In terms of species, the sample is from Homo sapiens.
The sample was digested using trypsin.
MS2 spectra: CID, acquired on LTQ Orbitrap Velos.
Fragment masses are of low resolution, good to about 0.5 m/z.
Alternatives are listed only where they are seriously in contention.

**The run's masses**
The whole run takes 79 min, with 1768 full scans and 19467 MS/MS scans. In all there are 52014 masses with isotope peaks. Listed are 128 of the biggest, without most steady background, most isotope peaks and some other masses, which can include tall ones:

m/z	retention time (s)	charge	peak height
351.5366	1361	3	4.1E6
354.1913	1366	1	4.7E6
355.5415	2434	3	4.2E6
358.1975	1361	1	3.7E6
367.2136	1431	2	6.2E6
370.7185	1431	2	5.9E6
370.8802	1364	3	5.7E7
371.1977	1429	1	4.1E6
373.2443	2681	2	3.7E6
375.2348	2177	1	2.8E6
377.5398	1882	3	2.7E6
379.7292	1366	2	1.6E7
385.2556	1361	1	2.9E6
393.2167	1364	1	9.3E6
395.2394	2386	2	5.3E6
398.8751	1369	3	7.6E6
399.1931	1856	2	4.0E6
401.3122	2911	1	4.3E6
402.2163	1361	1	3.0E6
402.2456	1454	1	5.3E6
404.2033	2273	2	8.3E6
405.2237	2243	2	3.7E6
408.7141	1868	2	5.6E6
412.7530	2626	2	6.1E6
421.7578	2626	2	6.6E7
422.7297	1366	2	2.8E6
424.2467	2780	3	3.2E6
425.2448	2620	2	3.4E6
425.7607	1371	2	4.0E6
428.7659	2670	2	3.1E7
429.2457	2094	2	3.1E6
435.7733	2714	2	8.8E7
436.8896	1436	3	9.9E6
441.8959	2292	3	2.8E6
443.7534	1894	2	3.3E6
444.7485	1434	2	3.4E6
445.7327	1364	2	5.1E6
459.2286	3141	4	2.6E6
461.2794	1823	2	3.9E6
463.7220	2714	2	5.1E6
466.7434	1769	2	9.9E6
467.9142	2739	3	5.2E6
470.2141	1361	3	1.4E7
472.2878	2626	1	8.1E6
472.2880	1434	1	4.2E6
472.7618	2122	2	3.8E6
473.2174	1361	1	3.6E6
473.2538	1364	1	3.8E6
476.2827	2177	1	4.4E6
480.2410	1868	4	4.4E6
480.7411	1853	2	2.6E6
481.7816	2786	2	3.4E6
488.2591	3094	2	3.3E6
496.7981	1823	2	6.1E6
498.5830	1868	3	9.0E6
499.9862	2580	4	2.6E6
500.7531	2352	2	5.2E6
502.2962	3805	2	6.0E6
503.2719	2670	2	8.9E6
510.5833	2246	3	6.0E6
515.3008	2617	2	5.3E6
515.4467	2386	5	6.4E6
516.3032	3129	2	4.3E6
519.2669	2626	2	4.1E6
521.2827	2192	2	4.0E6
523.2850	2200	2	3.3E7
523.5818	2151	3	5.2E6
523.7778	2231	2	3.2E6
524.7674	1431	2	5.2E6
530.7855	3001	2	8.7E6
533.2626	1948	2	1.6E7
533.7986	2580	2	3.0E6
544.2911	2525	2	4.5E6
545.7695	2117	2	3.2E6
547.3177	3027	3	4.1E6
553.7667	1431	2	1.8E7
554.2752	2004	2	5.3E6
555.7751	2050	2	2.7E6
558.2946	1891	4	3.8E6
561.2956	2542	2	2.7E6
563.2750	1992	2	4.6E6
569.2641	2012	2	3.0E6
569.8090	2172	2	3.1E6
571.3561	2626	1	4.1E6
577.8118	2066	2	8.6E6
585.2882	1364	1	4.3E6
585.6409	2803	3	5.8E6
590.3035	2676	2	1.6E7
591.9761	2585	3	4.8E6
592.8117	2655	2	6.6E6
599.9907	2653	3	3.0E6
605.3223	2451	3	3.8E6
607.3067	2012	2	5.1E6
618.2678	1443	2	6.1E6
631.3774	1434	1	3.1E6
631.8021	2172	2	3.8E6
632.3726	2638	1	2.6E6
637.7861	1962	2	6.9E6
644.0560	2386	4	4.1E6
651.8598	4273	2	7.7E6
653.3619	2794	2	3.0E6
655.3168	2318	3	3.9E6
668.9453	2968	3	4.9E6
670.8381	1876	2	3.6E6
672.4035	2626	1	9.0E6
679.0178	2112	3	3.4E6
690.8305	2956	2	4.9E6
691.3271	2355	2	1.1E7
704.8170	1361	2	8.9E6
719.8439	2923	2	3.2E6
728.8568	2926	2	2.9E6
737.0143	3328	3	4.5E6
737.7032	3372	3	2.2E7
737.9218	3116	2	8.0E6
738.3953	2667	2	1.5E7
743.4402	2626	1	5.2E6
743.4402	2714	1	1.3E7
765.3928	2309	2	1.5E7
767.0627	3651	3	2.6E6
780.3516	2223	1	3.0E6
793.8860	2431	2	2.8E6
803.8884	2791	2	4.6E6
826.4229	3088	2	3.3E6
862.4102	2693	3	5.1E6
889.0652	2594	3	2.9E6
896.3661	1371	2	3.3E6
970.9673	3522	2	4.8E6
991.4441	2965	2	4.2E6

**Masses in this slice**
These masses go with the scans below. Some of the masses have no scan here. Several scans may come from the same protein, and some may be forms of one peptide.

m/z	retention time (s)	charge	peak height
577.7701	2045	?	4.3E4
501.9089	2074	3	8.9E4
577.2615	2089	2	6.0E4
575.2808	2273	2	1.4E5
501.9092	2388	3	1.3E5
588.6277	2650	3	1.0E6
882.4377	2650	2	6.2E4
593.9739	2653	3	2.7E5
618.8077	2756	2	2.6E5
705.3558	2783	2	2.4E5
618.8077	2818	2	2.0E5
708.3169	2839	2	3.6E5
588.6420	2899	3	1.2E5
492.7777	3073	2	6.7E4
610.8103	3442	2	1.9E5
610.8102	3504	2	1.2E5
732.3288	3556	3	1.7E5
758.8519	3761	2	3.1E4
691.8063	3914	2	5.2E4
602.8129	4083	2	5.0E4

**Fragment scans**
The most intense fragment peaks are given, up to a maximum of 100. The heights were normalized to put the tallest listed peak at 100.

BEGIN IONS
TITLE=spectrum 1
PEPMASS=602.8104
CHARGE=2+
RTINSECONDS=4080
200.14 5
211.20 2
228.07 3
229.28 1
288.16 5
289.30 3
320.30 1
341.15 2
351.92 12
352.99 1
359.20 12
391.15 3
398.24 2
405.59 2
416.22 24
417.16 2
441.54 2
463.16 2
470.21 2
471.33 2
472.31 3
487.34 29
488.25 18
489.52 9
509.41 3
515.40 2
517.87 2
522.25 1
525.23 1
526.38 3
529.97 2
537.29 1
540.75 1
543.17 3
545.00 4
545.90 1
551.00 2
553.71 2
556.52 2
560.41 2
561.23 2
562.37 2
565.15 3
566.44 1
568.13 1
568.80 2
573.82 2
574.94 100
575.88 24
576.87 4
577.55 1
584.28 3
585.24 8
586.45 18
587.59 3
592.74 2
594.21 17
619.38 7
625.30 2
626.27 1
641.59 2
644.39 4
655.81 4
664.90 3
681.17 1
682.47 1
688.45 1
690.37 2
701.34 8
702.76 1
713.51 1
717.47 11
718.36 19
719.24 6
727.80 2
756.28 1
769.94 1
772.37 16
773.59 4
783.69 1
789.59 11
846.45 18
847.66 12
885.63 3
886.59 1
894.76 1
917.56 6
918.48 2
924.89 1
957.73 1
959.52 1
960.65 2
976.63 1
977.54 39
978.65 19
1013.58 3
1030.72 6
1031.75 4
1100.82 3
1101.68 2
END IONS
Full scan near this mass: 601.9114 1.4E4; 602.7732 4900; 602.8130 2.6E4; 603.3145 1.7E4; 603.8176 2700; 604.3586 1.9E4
Labelled peaks: y2 288.16, y3 416.22, y4 487.34, y5 586.45, y6 717.47, y7 846.45, y8 977.54, y8^2 489.52, b2 228.07, b3 359.20, b4 488.25, b5 619.38, b6 718.36, b7 789.59, b8 917.56, b4-NH3 471.33, b6-NH3 701.34, b7-NH3 772.37, b9-NH3 1013.58, a2 200.14, a6 690.37, y3 iso1 417.16, y5 iso1 587.59, b6 iso1 719.24, b8 iso1 918.48, y8 iso1 978.65
Top hit: NLMEMVAQLR - firm, 99%
From: Chromodomain-helicase-DNA-binding protein 7 (CHD7, Q9P2D1)

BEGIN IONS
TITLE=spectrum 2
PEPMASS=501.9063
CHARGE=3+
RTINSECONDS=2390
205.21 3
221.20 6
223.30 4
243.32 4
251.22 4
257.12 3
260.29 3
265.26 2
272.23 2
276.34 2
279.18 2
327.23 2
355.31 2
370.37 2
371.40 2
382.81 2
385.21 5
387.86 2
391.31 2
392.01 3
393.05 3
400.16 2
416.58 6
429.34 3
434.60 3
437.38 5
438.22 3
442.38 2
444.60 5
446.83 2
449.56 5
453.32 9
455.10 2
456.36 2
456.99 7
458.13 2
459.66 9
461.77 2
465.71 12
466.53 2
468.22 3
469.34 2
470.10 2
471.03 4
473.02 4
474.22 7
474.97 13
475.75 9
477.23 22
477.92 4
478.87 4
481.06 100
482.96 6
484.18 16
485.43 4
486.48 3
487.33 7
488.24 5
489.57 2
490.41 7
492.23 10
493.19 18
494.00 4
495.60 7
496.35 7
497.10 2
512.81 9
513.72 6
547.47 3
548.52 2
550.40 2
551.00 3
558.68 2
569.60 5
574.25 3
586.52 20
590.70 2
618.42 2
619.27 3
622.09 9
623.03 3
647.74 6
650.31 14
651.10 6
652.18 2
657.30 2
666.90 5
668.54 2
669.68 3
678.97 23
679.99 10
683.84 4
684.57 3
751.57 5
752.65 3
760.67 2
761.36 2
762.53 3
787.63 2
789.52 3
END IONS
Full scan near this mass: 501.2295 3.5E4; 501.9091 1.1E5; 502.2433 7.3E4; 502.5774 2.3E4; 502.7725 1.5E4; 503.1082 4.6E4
Labelled peaks: y2 272.23, y3 385.21, y8^2 477.23, y9^2 512.81, y10^2 586.52, y11^2 622.09, y12^2 650.31, y13^2 678.97, y13^3 453.32
Top hit: M[Oxidation]GGAM[Oxidation]APPMKDLPR - good, 95%
From: Chromodomain-helicase-DNA-binding protein 7 (CHD7, Q9P2D1)

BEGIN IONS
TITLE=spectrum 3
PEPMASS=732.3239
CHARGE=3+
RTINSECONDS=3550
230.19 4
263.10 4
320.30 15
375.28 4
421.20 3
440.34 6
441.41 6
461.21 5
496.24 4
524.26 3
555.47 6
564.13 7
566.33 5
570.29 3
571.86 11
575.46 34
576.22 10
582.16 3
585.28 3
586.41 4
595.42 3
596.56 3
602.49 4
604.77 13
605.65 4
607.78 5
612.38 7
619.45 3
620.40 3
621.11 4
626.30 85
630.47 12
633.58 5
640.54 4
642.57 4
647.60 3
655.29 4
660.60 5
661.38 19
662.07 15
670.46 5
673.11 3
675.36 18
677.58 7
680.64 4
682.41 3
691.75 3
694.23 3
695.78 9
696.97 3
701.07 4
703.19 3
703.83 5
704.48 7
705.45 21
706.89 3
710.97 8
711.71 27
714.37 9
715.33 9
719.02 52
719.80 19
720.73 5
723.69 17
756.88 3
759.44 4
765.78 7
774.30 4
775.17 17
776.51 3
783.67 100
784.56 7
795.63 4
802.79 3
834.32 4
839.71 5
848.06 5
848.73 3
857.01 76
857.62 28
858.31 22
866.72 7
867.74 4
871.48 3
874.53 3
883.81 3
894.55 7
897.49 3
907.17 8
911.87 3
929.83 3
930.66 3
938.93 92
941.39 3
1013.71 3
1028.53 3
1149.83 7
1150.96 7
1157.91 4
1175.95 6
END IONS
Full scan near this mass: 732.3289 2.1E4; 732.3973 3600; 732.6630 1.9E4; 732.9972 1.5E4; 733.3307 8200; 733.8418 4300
Labelled peaks: y10^2 575.46, y12^2 661.38, y13^2 719.02, y14^2 783.67, y15^2 857.01, y15^3 571.86, y16^3 626.30, y17^3 675.36, b3 320.30, b5 630.47
Top hit: DGFYM[Oxidation]EDGDPSVAQLLHER - firm, 99%
From: Chromodomain-helicase-DNA-binding protein 7 (CHD7, Q9P2D1)

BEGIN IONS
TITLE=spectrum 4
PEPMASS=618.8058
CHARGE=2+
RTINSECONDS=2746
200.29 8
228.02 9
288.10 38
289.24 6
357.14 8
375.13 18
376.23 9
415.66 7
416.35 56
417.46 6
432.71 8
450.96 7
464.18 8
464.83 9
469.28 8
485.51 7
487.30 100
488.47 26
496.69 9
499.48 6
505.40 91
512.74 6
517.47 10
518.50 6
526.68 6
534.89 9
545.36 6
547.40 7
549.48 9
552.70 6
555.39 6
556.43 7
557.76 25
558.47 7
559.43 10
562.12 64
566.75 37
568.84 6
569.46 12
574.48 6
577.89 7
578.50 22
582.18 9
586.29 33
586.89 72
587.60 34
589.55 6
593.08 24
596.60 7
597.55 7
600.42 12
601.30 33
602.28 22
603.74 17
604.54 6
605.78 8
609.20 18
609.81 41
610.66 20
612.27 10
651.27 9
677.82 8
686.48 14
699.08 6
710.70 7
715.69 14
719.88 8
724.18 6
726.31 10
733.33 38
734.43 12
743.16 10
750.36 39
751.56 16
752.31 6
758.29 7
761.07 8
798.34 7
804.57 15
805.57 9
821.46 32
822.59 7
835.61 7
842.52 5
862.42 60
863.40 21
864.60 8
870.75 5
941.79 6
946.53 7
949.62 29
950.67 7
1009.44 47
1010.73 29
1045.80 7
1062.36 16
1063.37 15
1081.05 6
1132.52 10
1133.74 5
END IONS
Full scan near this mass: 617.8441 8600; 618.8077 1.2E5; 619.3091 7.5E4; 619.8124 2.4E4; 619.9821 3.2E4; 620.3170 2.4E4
Relative to scan 1, the neutral mass is about 31.99 Da heavier. Shared peaks include scan 1's b2, y2, y3, y4 and y5. Moved by the same mass, divided by the ion's charge: that scan's b5 to 651.27, b6 to 750.36, b7 to 821.46, y8 to 1009.44, y8^2 to 505.40.
Labelled peaks: y2 288.10, y3 416.35, y4 487.30, y5 586.29, y6 733.33, y7 862.42, y8 1009.44, y8^2 505.40, y9^2 562.12, b2 228.02, b3 375.13, b5 651.27, b6 750.36, b7 821.46, b9 1062.36, y4-H2O 469.28, b3-H2O 357.14, precursor-H2O^2 609.81, y3 iso1 417.46, y4 iso1 488.47, y6 iso1 734.43, b6 iso1 751.56, b7 iso1 822.59, y7 iso1 863.40
Top hit: NLM[Oxidation]EM[Oxidation]VAQLR - firm, 99%
From: Chromodomain-helicase-DNA-binding protein 7 (CHD7, Q9P2D1)

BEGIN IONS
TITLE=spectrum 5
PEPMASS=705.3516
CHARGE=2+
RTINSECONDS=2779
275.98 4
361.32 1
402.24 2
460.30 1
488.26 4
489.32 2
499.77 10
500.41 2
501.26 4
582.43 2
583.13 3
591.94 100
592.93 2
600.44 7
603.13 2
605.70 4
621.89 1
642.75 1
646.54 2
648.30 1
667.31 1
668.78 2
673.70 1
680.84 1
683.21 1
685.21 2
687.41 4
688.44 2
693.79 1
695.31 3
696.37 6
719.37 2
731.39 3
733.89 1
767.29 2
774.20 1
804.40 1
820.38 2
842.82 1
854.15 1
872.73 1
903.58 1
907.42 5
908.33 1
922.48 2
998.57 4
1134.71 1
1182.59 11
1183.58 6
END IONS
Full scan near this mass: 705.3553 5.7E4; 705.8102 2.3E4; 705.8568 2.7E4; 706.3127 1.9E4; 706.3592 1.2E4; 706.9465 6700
Labelled peaks: y2 275.98, y4 488.26, y5 603.13, y9 998.57, y9^2 499.77, y11 1182.59, y11^2 591.94, precursor-H2O^2 696.37, y4 iso1 489.32, y11 iso1 1183.58
Top hit: NIPSPGQLDPDTR - firm, 98%
From: Chromodomain-helicase-DNA-binding protein 7 (CHD7, Q9P2D1)

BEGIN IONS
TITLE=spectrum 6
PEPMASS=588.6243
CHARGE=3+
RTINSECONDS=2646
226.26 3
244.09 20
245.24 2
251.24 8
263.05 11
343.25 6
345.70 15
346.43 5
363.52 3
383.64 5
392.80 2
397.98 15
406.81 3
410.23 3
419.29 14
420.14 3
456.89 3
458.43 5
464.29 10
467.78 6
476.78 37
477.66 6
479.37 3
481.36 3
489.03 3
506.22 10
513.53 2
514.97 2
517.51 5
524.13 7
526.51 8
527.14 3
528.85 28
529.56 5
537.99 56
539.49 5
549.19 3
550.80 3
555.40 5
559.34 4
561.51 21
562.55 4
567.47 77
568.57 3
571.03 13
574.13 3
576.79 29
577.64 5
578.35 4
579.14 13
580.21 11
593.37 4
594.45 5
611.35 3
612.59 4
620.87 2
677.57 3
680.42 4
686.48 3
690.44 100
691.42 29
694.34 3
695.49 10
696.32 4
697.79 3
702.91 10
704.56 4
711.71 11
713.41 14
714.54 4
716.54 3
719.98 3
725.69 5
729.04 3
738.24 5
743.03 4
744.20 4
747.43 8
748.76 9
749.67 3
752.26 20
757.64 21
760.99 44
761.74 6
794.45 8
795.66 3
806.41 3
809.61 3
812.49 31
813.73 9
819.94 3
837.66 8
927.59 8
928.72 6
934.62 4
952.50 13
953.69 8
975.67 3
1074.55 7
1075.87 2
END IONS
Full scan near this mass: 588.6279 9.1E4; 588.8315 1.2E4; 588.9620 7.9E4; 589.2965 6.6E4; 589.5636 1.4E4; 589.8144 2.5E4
Labelled peaks: y2 244.09, y3 343.25, y4 506.22, y5 593.37, y6 690.44, y6^2 345.70, y7^2 419.29, y8 952.50, y8^2 476.78, y9^2 526.51, y10^2 576.79, y13^2 757.64, b2 251.24, b6 713.41, b7 812.49, b7^2 406.81, b8 927.59, b8^2 464.29, b9 1074.55, b9^2 537.99, b12^2 711.71, b13^2 760.99, b6-H2O 695.49, b7-H2O^2 397.98, b9-H2O^2 528.85, y6 iso1 691.42, b6-H2O iso1 696.32, b6 iso1 714.54, y8 iso1 953.69
Top hit: LHPTYTVDM[Oxidation]PSYVPK - firm, 99%
From: Chromodomain-helicase-DNA-binding protein 7 (CHD7, Q9P2D1)

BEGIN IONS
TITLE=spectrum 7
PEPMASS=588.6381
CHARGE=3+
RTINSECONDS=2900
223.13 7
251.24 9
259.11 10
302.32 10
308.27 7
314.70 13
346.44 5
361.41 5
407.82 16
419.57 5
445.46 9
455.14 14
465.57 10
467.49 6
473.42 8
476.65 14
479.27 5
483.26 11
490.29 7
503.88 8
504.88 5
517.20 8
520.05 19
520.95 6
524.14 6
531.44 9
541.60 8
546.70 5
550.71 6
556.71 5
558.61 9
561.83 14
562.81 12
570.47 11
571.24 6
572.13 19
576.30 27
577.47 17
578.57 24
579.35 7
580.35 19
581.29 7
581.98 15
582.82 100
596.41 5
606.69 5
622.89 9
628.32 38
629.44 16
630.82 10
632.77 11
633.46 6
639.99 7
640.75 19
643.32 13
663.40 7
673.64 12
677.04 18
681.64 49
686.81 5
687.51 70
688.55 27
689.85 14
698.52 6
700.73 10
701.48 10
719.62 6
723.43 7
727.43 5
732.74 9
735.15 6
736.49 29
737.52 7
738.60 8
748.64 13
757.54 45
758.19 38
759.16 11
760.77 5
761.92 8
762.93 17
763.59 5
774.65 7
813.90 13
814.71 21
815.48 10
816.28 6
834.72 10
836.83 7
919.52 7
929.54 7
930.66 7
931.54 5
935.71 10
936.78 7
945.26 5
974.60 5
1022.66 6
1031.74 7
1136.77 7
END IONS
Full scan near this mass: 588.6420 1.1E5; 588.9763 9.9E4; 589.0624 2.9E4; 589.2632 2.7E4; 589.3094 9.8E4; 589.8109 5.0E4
Labelled peaks: y4 531.44, y5 628.32, y6 757.54, y7^2 407.82, y8 929.54, y8^2 465.57, y12^2 643.32, y15^2 813.90, b2 251.24, b4 479.27, b7 736.49, b11 1136.77, precursor-H2O^3 582.82, y5 iso1 629.44, b7 iso1 737.52
Top hit: HLLN[Deamidated]GSLVDGEPPMKR - firm, 98%
From: Chromodomain-helicase-DNA-binding protein 7 (CHD7, Q9P2D1)

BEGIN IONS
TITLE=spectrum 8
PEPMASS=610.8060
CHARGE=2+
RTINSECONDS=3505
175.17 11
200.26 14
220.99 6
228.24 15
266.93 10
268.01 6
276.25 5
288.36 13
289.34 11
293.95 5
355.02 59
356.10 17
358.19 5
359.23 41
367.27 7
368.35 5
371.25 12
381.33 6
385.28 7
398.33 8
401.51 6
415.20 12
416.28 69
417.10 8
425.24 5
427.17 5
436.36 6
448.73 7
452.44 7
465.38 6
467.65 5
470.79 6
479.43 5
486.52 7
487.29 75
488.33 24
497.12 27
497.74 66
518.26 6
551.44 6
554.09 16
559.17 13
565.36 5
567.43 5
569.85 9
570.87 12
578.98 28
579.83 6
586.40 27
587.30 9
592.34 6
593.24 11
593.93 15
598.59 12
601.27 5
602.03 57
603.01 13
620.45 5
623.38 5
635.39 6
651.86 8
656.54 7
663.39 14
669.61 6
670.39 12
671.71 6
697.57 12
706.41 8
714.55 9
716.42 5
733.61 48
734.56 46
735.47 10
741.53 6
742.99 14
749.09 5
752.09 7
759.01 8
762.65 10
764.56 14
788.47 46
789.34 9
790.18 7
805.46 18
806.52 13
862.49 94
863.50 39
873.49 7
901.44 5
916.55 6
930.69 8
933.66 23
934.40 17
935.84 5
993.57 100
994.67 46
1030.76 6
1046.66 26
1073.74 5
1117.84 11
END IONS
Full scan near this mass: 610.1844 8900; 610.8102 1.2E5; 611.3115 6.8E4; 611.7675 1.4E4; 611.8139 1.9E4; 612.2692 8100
Against scan 4, the neutral mass is about 16.00 Da lighter. Recurring here: that scan's b2, y2, y3, y4, y5, y6 and y7. Shifted by that mass: that scan's b3 to 359.23, b5 to 635.39, b7 to 805.46, b9 to 1046.66, y8 to 993.57.
Labelled peaks: y1 175.17, y2 288.36, y3 416.28, y4 487.29, y5 586.40, y6 733.61, y7 862.49, y8 993.57, y8^2 497.74, y9^2 554.09, b2 228.24, b3 359.23, b5 635.39, b7 805.46, b8 933.66, b9 1046.66, y3-H2O 398.33, b7-NH3 788.47, b8-NH3 916.55, a2 200.26, precursor-H2O^2 602.03, y3 iso1 417.10, y5 iso1 587.30, b7-NH3 iso1 789.34, y7 iso1 863.50, y8 iso1 994.67
Top hit: NLMEM[Oxidation]VAQLR - firm, 99%
From: Chromodomain-helicase-DNA-binding protein 7 (CHD7, Q9P2D1)

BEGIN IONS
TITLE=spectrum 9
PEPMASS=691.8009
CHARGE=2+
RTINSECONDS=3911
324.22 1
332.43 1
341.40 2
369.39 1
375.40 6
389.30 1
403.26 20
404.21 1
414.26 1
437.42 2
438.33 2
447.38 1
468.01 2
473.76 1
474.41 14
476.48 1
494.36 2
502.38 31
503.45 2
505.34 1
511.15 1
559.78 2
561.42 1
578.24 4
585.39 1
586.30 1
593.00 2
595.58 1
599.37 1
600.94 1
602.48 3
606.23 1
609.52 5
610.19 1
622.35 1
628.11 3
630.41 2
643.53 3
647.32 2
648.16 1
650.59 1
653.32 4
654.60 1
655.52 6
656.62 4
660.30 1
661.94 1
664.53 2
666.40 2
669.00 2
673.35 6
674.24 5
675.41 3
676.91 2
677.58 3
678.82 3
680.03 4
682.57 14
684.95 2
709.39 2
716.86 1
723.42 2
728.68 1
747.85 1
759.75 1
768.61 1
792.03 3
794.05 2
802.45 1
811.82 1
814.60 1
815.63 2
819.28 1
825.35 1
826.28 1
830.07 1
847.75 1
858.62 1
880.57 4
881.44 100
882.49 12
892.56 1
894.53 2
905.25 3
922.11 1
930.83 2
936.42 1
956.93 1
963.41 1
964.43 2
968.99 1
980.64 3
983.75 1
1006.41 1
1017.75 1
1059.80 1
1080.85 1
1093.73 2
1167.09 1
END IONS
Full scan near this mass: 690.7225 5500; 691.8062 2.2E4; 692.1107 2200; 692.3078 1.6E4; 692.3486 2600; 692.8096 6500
Labelled peaks: y5 655.52, y7 881.44, y8 980.64, b4 403.26, b5 502.38, a4 375.40, a5 474.41, precursor-H2O^2 682.57, b4 iso1 404.21, b5 iso1 503.45, y7 iso1 882.49
Top hit: [Gln->pyro-Glu]-QSGFVPESMFDR - good, 85% or another sequence or form - speculative, 15%
From: Chromodomain-helicase-DNA-binding protein 7 (CHD7, Q9P2D1)

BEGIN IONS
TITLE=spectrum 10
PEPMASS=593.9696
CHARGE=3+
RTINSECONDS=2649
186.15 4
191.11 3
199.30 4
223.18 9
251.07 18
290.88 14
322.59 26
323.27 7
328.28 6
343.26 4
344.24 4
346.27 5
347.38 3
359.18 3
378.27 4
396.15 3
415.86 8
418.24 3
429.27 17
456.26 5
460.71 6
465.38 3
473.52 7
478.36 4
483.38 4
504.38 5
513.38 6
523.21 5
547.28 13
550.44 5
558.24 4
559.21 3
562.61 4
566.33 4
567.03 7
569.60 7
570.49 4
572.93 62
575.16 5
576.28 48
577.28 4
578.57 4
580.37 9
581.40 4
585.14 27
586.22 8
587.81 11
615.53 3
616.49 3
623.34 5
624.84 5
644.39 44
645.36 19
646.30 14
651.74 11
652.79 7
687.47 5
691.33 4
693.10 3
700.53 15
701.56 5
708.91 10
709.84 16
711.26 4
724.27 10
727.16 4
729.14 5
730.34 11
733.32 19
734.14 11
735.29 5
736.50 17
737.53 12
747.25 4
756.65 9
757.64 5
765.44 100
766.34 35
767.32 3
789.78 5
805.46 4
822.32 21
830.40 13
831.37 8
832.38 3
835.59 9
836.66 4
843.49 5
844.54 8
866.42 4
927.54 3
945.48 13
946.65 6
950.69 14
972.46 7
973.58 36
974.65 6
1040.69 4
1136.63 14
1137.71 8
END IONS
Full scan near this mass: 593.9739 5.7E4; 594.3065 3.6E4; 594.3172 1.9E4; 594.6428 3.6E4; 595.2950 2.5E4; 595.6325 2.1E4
Labelled peaks: y4 547.28, y5 644.39, y7 830.40, y8 945.48, y12^2 651.74, y13^2 708.91, y14^2 765.44, y15^2 822.32, b2 251.07, b6 623.34, b7 736.50, b8 835.59, b9 950.69, b11 1136.63, b3-H2O 346.27, b14-H2O^2 730.34, a2 223.18, y5 iso1 645.36, y7 iso1 831.37, b8 iso1 836.66, y8 iso1 946.65, b11 iso1 1137.71
Top hit: HLLN[Deamidated]GSLVDGEPPM[Oxidation]KR - tentative, 45% or another sequence or form - tentative, 55%
From: Chromodomain-helicase-DNA-binding protein 7 (CHD7, Q9P2D1), if the peptide is right

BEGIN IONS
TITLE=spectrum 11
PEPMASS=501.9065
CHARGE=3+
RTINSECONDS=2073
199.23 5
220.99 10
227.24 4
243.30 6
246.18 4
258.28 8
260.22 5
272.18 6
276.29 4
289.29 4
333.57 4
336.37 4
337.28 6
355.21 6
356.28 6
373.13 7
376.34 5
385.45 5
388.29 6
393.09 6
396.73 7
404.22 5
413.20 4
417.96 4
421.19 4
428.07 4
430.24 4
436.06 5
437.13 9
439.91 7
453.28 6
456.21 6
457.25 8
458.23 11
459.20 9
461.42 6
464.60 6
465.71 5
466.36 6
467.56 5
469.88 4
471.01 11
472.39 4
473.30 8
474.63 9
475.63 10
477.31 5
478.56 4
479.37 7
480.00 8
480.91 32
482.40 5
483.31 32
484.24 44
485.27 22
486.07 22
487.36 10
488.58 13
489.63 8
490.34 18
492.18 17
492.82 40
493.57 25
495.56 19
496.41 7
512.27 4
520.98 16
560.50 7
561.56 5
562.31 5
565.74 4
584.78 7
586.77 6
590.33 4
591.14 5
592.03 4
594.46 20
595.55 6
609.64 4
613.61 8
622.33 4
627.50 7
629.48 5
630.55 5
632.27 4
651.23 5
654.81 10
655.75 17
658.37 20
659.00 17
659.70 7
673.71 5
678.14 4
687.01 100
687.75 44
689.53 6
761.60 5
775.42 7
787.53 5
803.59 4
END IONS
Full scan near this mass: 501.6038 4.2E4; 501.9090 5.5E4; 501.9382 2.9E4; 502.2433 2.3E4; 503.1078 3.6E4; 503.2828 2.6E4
Labelled peaks: y2 272.18, y6 775.42, y7^2 437.13, y9^2 520.98, y10^2 594.46, y12^2 658.37, y13^2 687.01, b3 246.18, b7 632.27, y4-NH3 483.31
Top hit: MGGAM[Oxidation]APPM[Oxidation]KDLPR - firm, 99%
From: Chromodomain-helicase-DNA-binding protein 7 (CHD7, Q9P2D1)

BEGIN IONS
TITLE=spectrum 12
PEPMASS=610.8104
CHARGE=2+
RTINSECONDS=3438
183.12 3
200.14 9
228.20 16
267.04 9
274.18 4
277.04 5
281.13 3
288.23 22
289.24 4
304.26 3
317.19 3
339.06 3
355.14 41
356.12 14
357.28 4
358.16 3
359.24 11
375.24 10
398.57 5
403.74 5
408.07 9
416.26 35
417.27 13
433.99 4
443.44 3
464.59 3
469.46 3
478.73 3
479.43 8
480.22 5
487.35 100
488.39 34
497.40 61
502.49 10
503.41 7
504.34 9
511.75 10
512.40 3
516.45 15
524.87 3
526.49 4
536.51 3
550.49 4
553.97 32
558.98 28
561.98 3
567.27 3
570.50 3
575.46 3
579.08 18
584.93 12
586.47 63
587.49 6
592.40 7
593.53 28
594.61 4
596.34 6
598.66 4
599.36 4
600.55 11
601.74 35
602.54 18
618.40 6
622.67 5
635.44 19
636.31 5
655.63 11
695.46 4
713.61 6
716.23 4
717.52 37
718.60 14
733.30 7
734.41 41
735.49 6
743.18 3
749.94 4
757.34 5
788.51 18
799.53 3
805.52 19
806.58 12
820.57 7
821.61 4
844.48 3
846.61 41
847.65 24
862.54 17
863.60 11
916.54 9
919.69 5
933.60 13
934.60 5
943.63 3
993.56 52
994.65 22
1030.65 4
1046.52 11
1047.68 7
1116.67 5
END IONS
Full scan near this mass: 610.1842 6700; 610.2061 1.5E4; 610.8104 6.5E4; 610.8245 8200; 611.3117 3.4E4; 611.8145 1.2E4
Same precursor as scan 8. A modification may sit on another residue here, which would move the fragments between the two sites. Recurring here: that scan's b9, y2, y3, y4, y5, y8, y8^2 and y9^2.
Labelled peaks: y2 288.23, y3 416.26, y4 487.35, y5 586.47, y6 717.52, y6^2 359.24, y7 846.61, y8 993.56, y8^2 497.40, y9^2 553.97, b2 228.20, b3 375.24, b4 504.34, b5 635.44, b6 734.41, b7 805.52, b8 933.60, b9 1046.52, y4-H2O 469.46, b5-NH3 618.40, b7-NH3 788.51, b8-NH3 916.54, a2 200.14, precursor-H2O^2 601.74, y3 iso1 417.27, y4 iso1 488.39, y5 iso1 587.49, b5 iso1 636.31, y6 iso1 718.60, b6 iso1 735.49, b7 iso1 806.58, y7 iso1 847.65, b8 iso1 934.60, y8 iso1 994.65, b9 iso1 1047.68
Top hit: NLM[Oxidation]EMVAQLR - firm, 98%
From: Chromodomain-helicase-DNA-binding protein 7 (CHD7, Q9P2D1)

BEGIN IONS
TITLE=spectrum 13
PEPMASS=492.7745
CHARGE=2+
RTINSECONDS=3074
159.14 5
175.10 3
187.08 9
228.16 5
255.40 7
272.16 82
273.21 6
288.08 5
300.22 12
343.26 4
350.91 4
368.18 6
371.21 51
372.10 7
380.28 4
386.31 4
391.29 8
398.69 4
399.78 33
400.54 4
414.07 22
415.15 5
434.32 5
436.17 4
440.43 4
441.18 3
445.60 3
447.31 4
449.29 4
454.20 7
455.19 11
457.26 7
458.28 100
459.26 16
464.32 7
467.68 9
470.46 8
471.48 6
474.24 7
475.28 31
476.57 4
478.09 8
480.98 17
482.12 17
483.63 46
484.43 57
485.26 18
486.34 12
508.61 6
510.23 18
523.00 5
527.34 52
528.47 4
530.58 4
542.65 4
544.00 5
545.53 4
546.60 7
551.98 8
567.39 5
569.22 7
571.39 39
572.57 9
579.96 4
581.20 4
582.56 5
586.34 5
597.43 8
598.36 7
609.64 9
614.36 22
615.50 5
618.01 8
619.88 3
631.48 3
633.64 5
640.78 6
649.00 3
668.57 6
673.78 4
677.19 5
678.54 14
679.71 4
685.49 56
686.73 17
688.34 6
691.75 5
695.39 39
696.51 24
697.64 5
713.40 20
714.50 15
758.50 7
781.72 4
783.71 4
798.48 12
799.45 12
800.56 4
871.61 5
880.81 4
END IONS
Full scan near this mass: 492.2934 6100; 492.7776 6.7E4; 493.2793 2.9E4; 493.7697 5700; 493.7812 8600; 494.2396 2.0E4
Labelled peaks: y1 175.10, y3 371.21, y4 458.28, y5 571.39, y6 685.49, y7 798.48, y7^2 399.78, b2 187.08, b3 300.22, b4 414.07, b5 527.34, b6 614.36, b7 713.40, b5-NH3 510.23, b7-H2O 695.39, a2 159.14, y2 or a3 272.16, precursor-H2O^2 483.63, y3 iso1 372.10, b4 iso1 415.15, y4 iso1 459.26, b5 iso1 528.47, y5 iso1 572.57, b6 iso1 615.50
Top hit: DALNLSVPR - firm, 99%
From: Chromodomain-helicase-DNA-binding protein 7 (CHD7, Q9P2D1)

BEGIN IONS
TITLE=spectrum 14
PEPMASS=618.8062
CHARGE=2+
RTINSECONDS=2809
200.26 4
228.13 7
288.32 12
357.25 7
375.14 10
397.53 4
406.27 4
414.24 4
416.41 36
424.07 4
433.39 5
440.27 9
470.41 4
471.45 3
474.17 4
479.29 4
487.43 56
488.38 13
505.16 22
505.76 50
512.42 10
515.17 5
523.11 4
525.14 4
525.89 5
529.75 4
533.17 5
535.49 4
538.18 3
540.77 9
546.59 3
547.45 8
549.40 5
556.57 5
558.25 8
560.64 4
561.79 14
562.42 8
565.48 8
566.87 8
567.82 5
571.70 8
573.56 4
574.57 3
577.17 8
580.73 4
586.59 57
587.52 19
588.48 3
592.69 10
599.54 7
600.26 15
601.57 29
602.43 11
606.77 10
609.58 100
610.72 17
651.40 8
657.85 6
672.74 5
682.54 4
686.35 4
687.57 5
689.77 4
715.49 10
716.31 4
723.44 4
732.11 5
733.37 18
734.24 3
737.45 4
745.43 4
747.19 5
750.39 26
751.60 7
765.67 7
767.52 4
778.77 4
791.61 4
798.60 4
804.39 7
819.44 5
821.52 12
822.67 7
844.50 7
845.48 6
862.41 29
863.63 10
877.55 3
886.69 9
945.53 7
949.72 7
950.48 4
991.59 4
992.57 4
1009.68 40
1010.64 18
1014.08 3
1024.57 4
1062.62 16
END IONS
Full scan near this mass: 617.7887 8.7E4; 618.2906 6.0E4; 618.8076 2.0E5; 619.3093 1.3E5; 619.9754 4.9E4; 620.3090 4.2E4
The same precursor as scan 4. Shared peaks include scan 4's b7, b9, y2, y3, y4, y5, y7 and y8.
Labelled peaks: y2 288.32, y3 416.41, y4 487.43, y5 586.59, y7 862.41, y8 1009.68, b2 228.13, b3 375.14, b5 651.40, b6 750.39, b7 821.52, b9 1062.62, y4-NH3 470.41, y7-H2O 844.50, y8-H2O 991.59, y8-NH3 992.57, b3-H2O 357.25, b7-NH3 804.39, a2 200.26, y6 or b6-NH3 733.37, precursor-H2O^2 609.58, y4 iso1 488.38, y5 iso1 587.52, b7 iso1 822.67, y8 iso1 1010.64
Top hit: NLM[Oxidation]EM[Oxidation]VAQLR - firm, 99%
From: Chromodomain-helicase-DNA-binding protein 7 (CHD7, Q9P2D1)

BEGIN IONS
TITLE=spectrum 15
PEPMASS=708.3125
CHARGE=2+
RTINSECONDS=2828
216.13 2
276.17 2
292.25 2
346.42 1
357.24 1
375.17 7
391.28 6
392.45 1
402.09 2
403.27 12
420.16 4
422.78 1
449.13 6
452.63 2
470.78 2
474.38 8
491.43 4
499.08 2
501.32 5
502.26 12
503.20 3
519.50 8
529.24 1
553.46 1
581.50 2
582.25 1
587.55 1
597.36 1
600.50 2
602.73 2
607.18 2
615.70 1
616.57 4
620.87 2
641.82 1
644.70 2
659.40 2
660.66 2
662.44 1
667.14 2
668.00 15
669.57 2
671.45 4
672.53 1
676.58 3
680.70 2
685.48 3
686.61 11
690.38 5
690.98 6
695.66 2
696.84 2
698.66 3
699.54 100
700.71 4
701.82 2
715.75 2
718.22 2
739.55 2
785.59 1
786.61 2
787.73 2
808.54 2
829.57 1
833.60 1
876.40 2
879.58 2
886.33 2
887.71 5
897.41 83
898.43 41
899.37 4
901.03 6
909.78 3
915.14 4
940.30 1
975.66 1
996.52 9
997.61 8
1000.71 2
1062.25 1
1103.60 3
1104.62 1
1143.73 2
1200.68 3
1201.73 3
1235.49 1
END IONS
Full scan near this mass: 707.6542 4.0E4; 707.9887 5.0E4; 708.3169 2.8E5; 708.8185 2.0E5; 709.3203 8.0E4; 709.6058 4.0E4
Labelled peaks: y5 671.45, y7 897.41, y8 996.52, y8^2 499.08, y10 1200.68, b5 519.50, b6 616.57, b4-NH3 403.27, b5-H2O 501.32, b5-NH3 502.26, a5 491.43, precursor-H2O^2 699.54, b5-NH3 iso1 503.20, y5 iso1 672.53, y7 iso1 898.43
Top hit: QSGFVPESM[Oxidation]FDR - firm, 99%
From: Chromodomain-helicase-DNA-binding protein 7 (CHD7, Q9P2D1)

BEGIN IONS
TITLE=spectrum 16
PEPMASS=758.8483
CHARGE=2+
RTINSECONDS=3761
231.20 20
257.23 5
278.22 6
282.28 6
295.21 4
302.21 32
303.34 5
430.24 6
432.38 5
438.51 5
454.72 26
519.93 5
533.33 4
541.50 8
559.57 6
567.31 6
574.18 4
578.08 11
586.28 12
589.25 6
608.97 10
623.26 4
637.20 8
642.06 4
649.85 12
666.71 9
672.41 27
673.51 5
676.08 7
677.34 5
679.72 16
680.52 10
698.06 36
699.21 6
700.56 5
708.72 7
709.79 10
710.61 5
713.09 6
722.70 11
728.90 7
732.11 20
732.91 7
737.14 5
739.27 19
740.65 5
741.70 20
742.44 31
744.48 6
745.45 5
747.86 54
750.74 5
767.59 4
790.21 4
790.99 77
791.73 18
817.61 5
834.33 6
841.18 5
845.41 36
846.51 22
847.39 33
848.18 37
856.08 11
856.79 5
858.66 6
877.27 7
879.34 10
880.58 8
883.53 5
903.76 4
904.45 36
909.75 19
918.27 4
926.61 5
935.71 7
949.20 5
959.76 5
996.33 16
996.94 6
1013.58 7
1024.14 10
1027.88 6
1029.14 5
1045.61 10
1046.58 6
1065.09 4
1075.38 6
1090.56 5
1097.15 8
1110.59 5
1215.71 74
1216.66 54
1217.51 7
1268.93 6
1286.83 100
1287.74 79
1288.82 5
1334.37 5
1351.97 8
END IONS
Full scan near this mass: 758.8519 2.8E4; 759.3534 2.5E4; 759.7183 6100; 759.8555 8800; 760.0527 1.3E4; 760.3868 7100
Labelled peaks: y2 231.20, y3 302.21, y8 845.41, b5 672.41, b8 1045.61, b10 1215.71, b11 1286.83, b2-H2O 282.28, b5 iso1 673.51, y8 iso1 846.51, b8 iso1 1046.58, b10 iso1 1216.66, b11 iso1 1287.74
Top hit: WLEENPEFAVAPD - good, 95%
From: Chromodomain-helicase-DNA-binding protein 7 (CHD7, Q9P2D1)

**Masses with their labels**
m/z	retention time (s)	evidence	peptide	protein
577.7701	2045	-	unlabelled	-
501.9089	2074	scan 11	MGGAM[Oxidation]APPM[Oxidation]KDLPR	CHD7
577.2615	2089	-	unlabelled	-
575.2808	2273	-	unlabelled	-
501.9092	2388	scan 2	M[Oxidation]GGAM[Oxidation]APPMKDLPR	CHD7
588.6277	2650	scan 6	LHPTYTVDM[Oxidation]PSYVPK	CHD7
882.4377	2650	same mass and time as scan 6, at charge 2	LHPTYTVDM[Oxidation]PSYVPK	CHD7
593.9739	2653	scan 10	HLLN[Deamidated]GSLVDGEPPM[Oxidation]KR (only a guess)	CHD7, if the peptide is right
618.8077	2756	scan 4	NLM[Oxidation]EM[Oxidation]VAQLR	CHD7
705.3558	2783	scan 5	NIPSPGQLDPDTR	CHD7
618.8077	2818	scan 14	NLM[Oxidation]EM[Oxidation]VAQLR	CHD7
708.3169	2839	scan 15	QSGFVPESM[Oxidation]FDR	CHD7
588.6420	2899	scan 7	HLLN[Deamidated]GSLVDGEPPMKR	CHD7
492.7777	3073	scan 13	DALNLSVPR	CHD7
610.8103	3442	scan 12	NLM[Oxidation]EMVAQLR	CHD7
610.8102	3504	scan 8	NLMEM[Oxidation]VAQLR	CHD7
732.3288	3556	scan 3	DGFYM[Oxidation]EDGDPSVAQLLHER	CHD7
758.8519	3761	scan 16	WLEENPEFAVAPD	CHD7
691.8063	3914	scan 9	[Gln->pyro-Glu]-QSGFVPESMFDR	CHD7
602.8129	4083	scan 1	NLMEMVAQLR	CHD7

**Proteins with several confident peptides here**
- Scans 1, 2, 3, 4, 5, 6, 7, 8, 9, 11, 12, 13, 14, 15 and 16: 9 peptides of Chromodomain-helicase-DNA-binding protein 7 (CHD7, Q9P2D1). These scans cover residues 2285-2303, 2390-2398, 2419-2428, 2496-2511, 2556-2568, 2597-2611, 2658-2684 and 2691-2702 of its 2997 residues. Scan 10 may belong here too.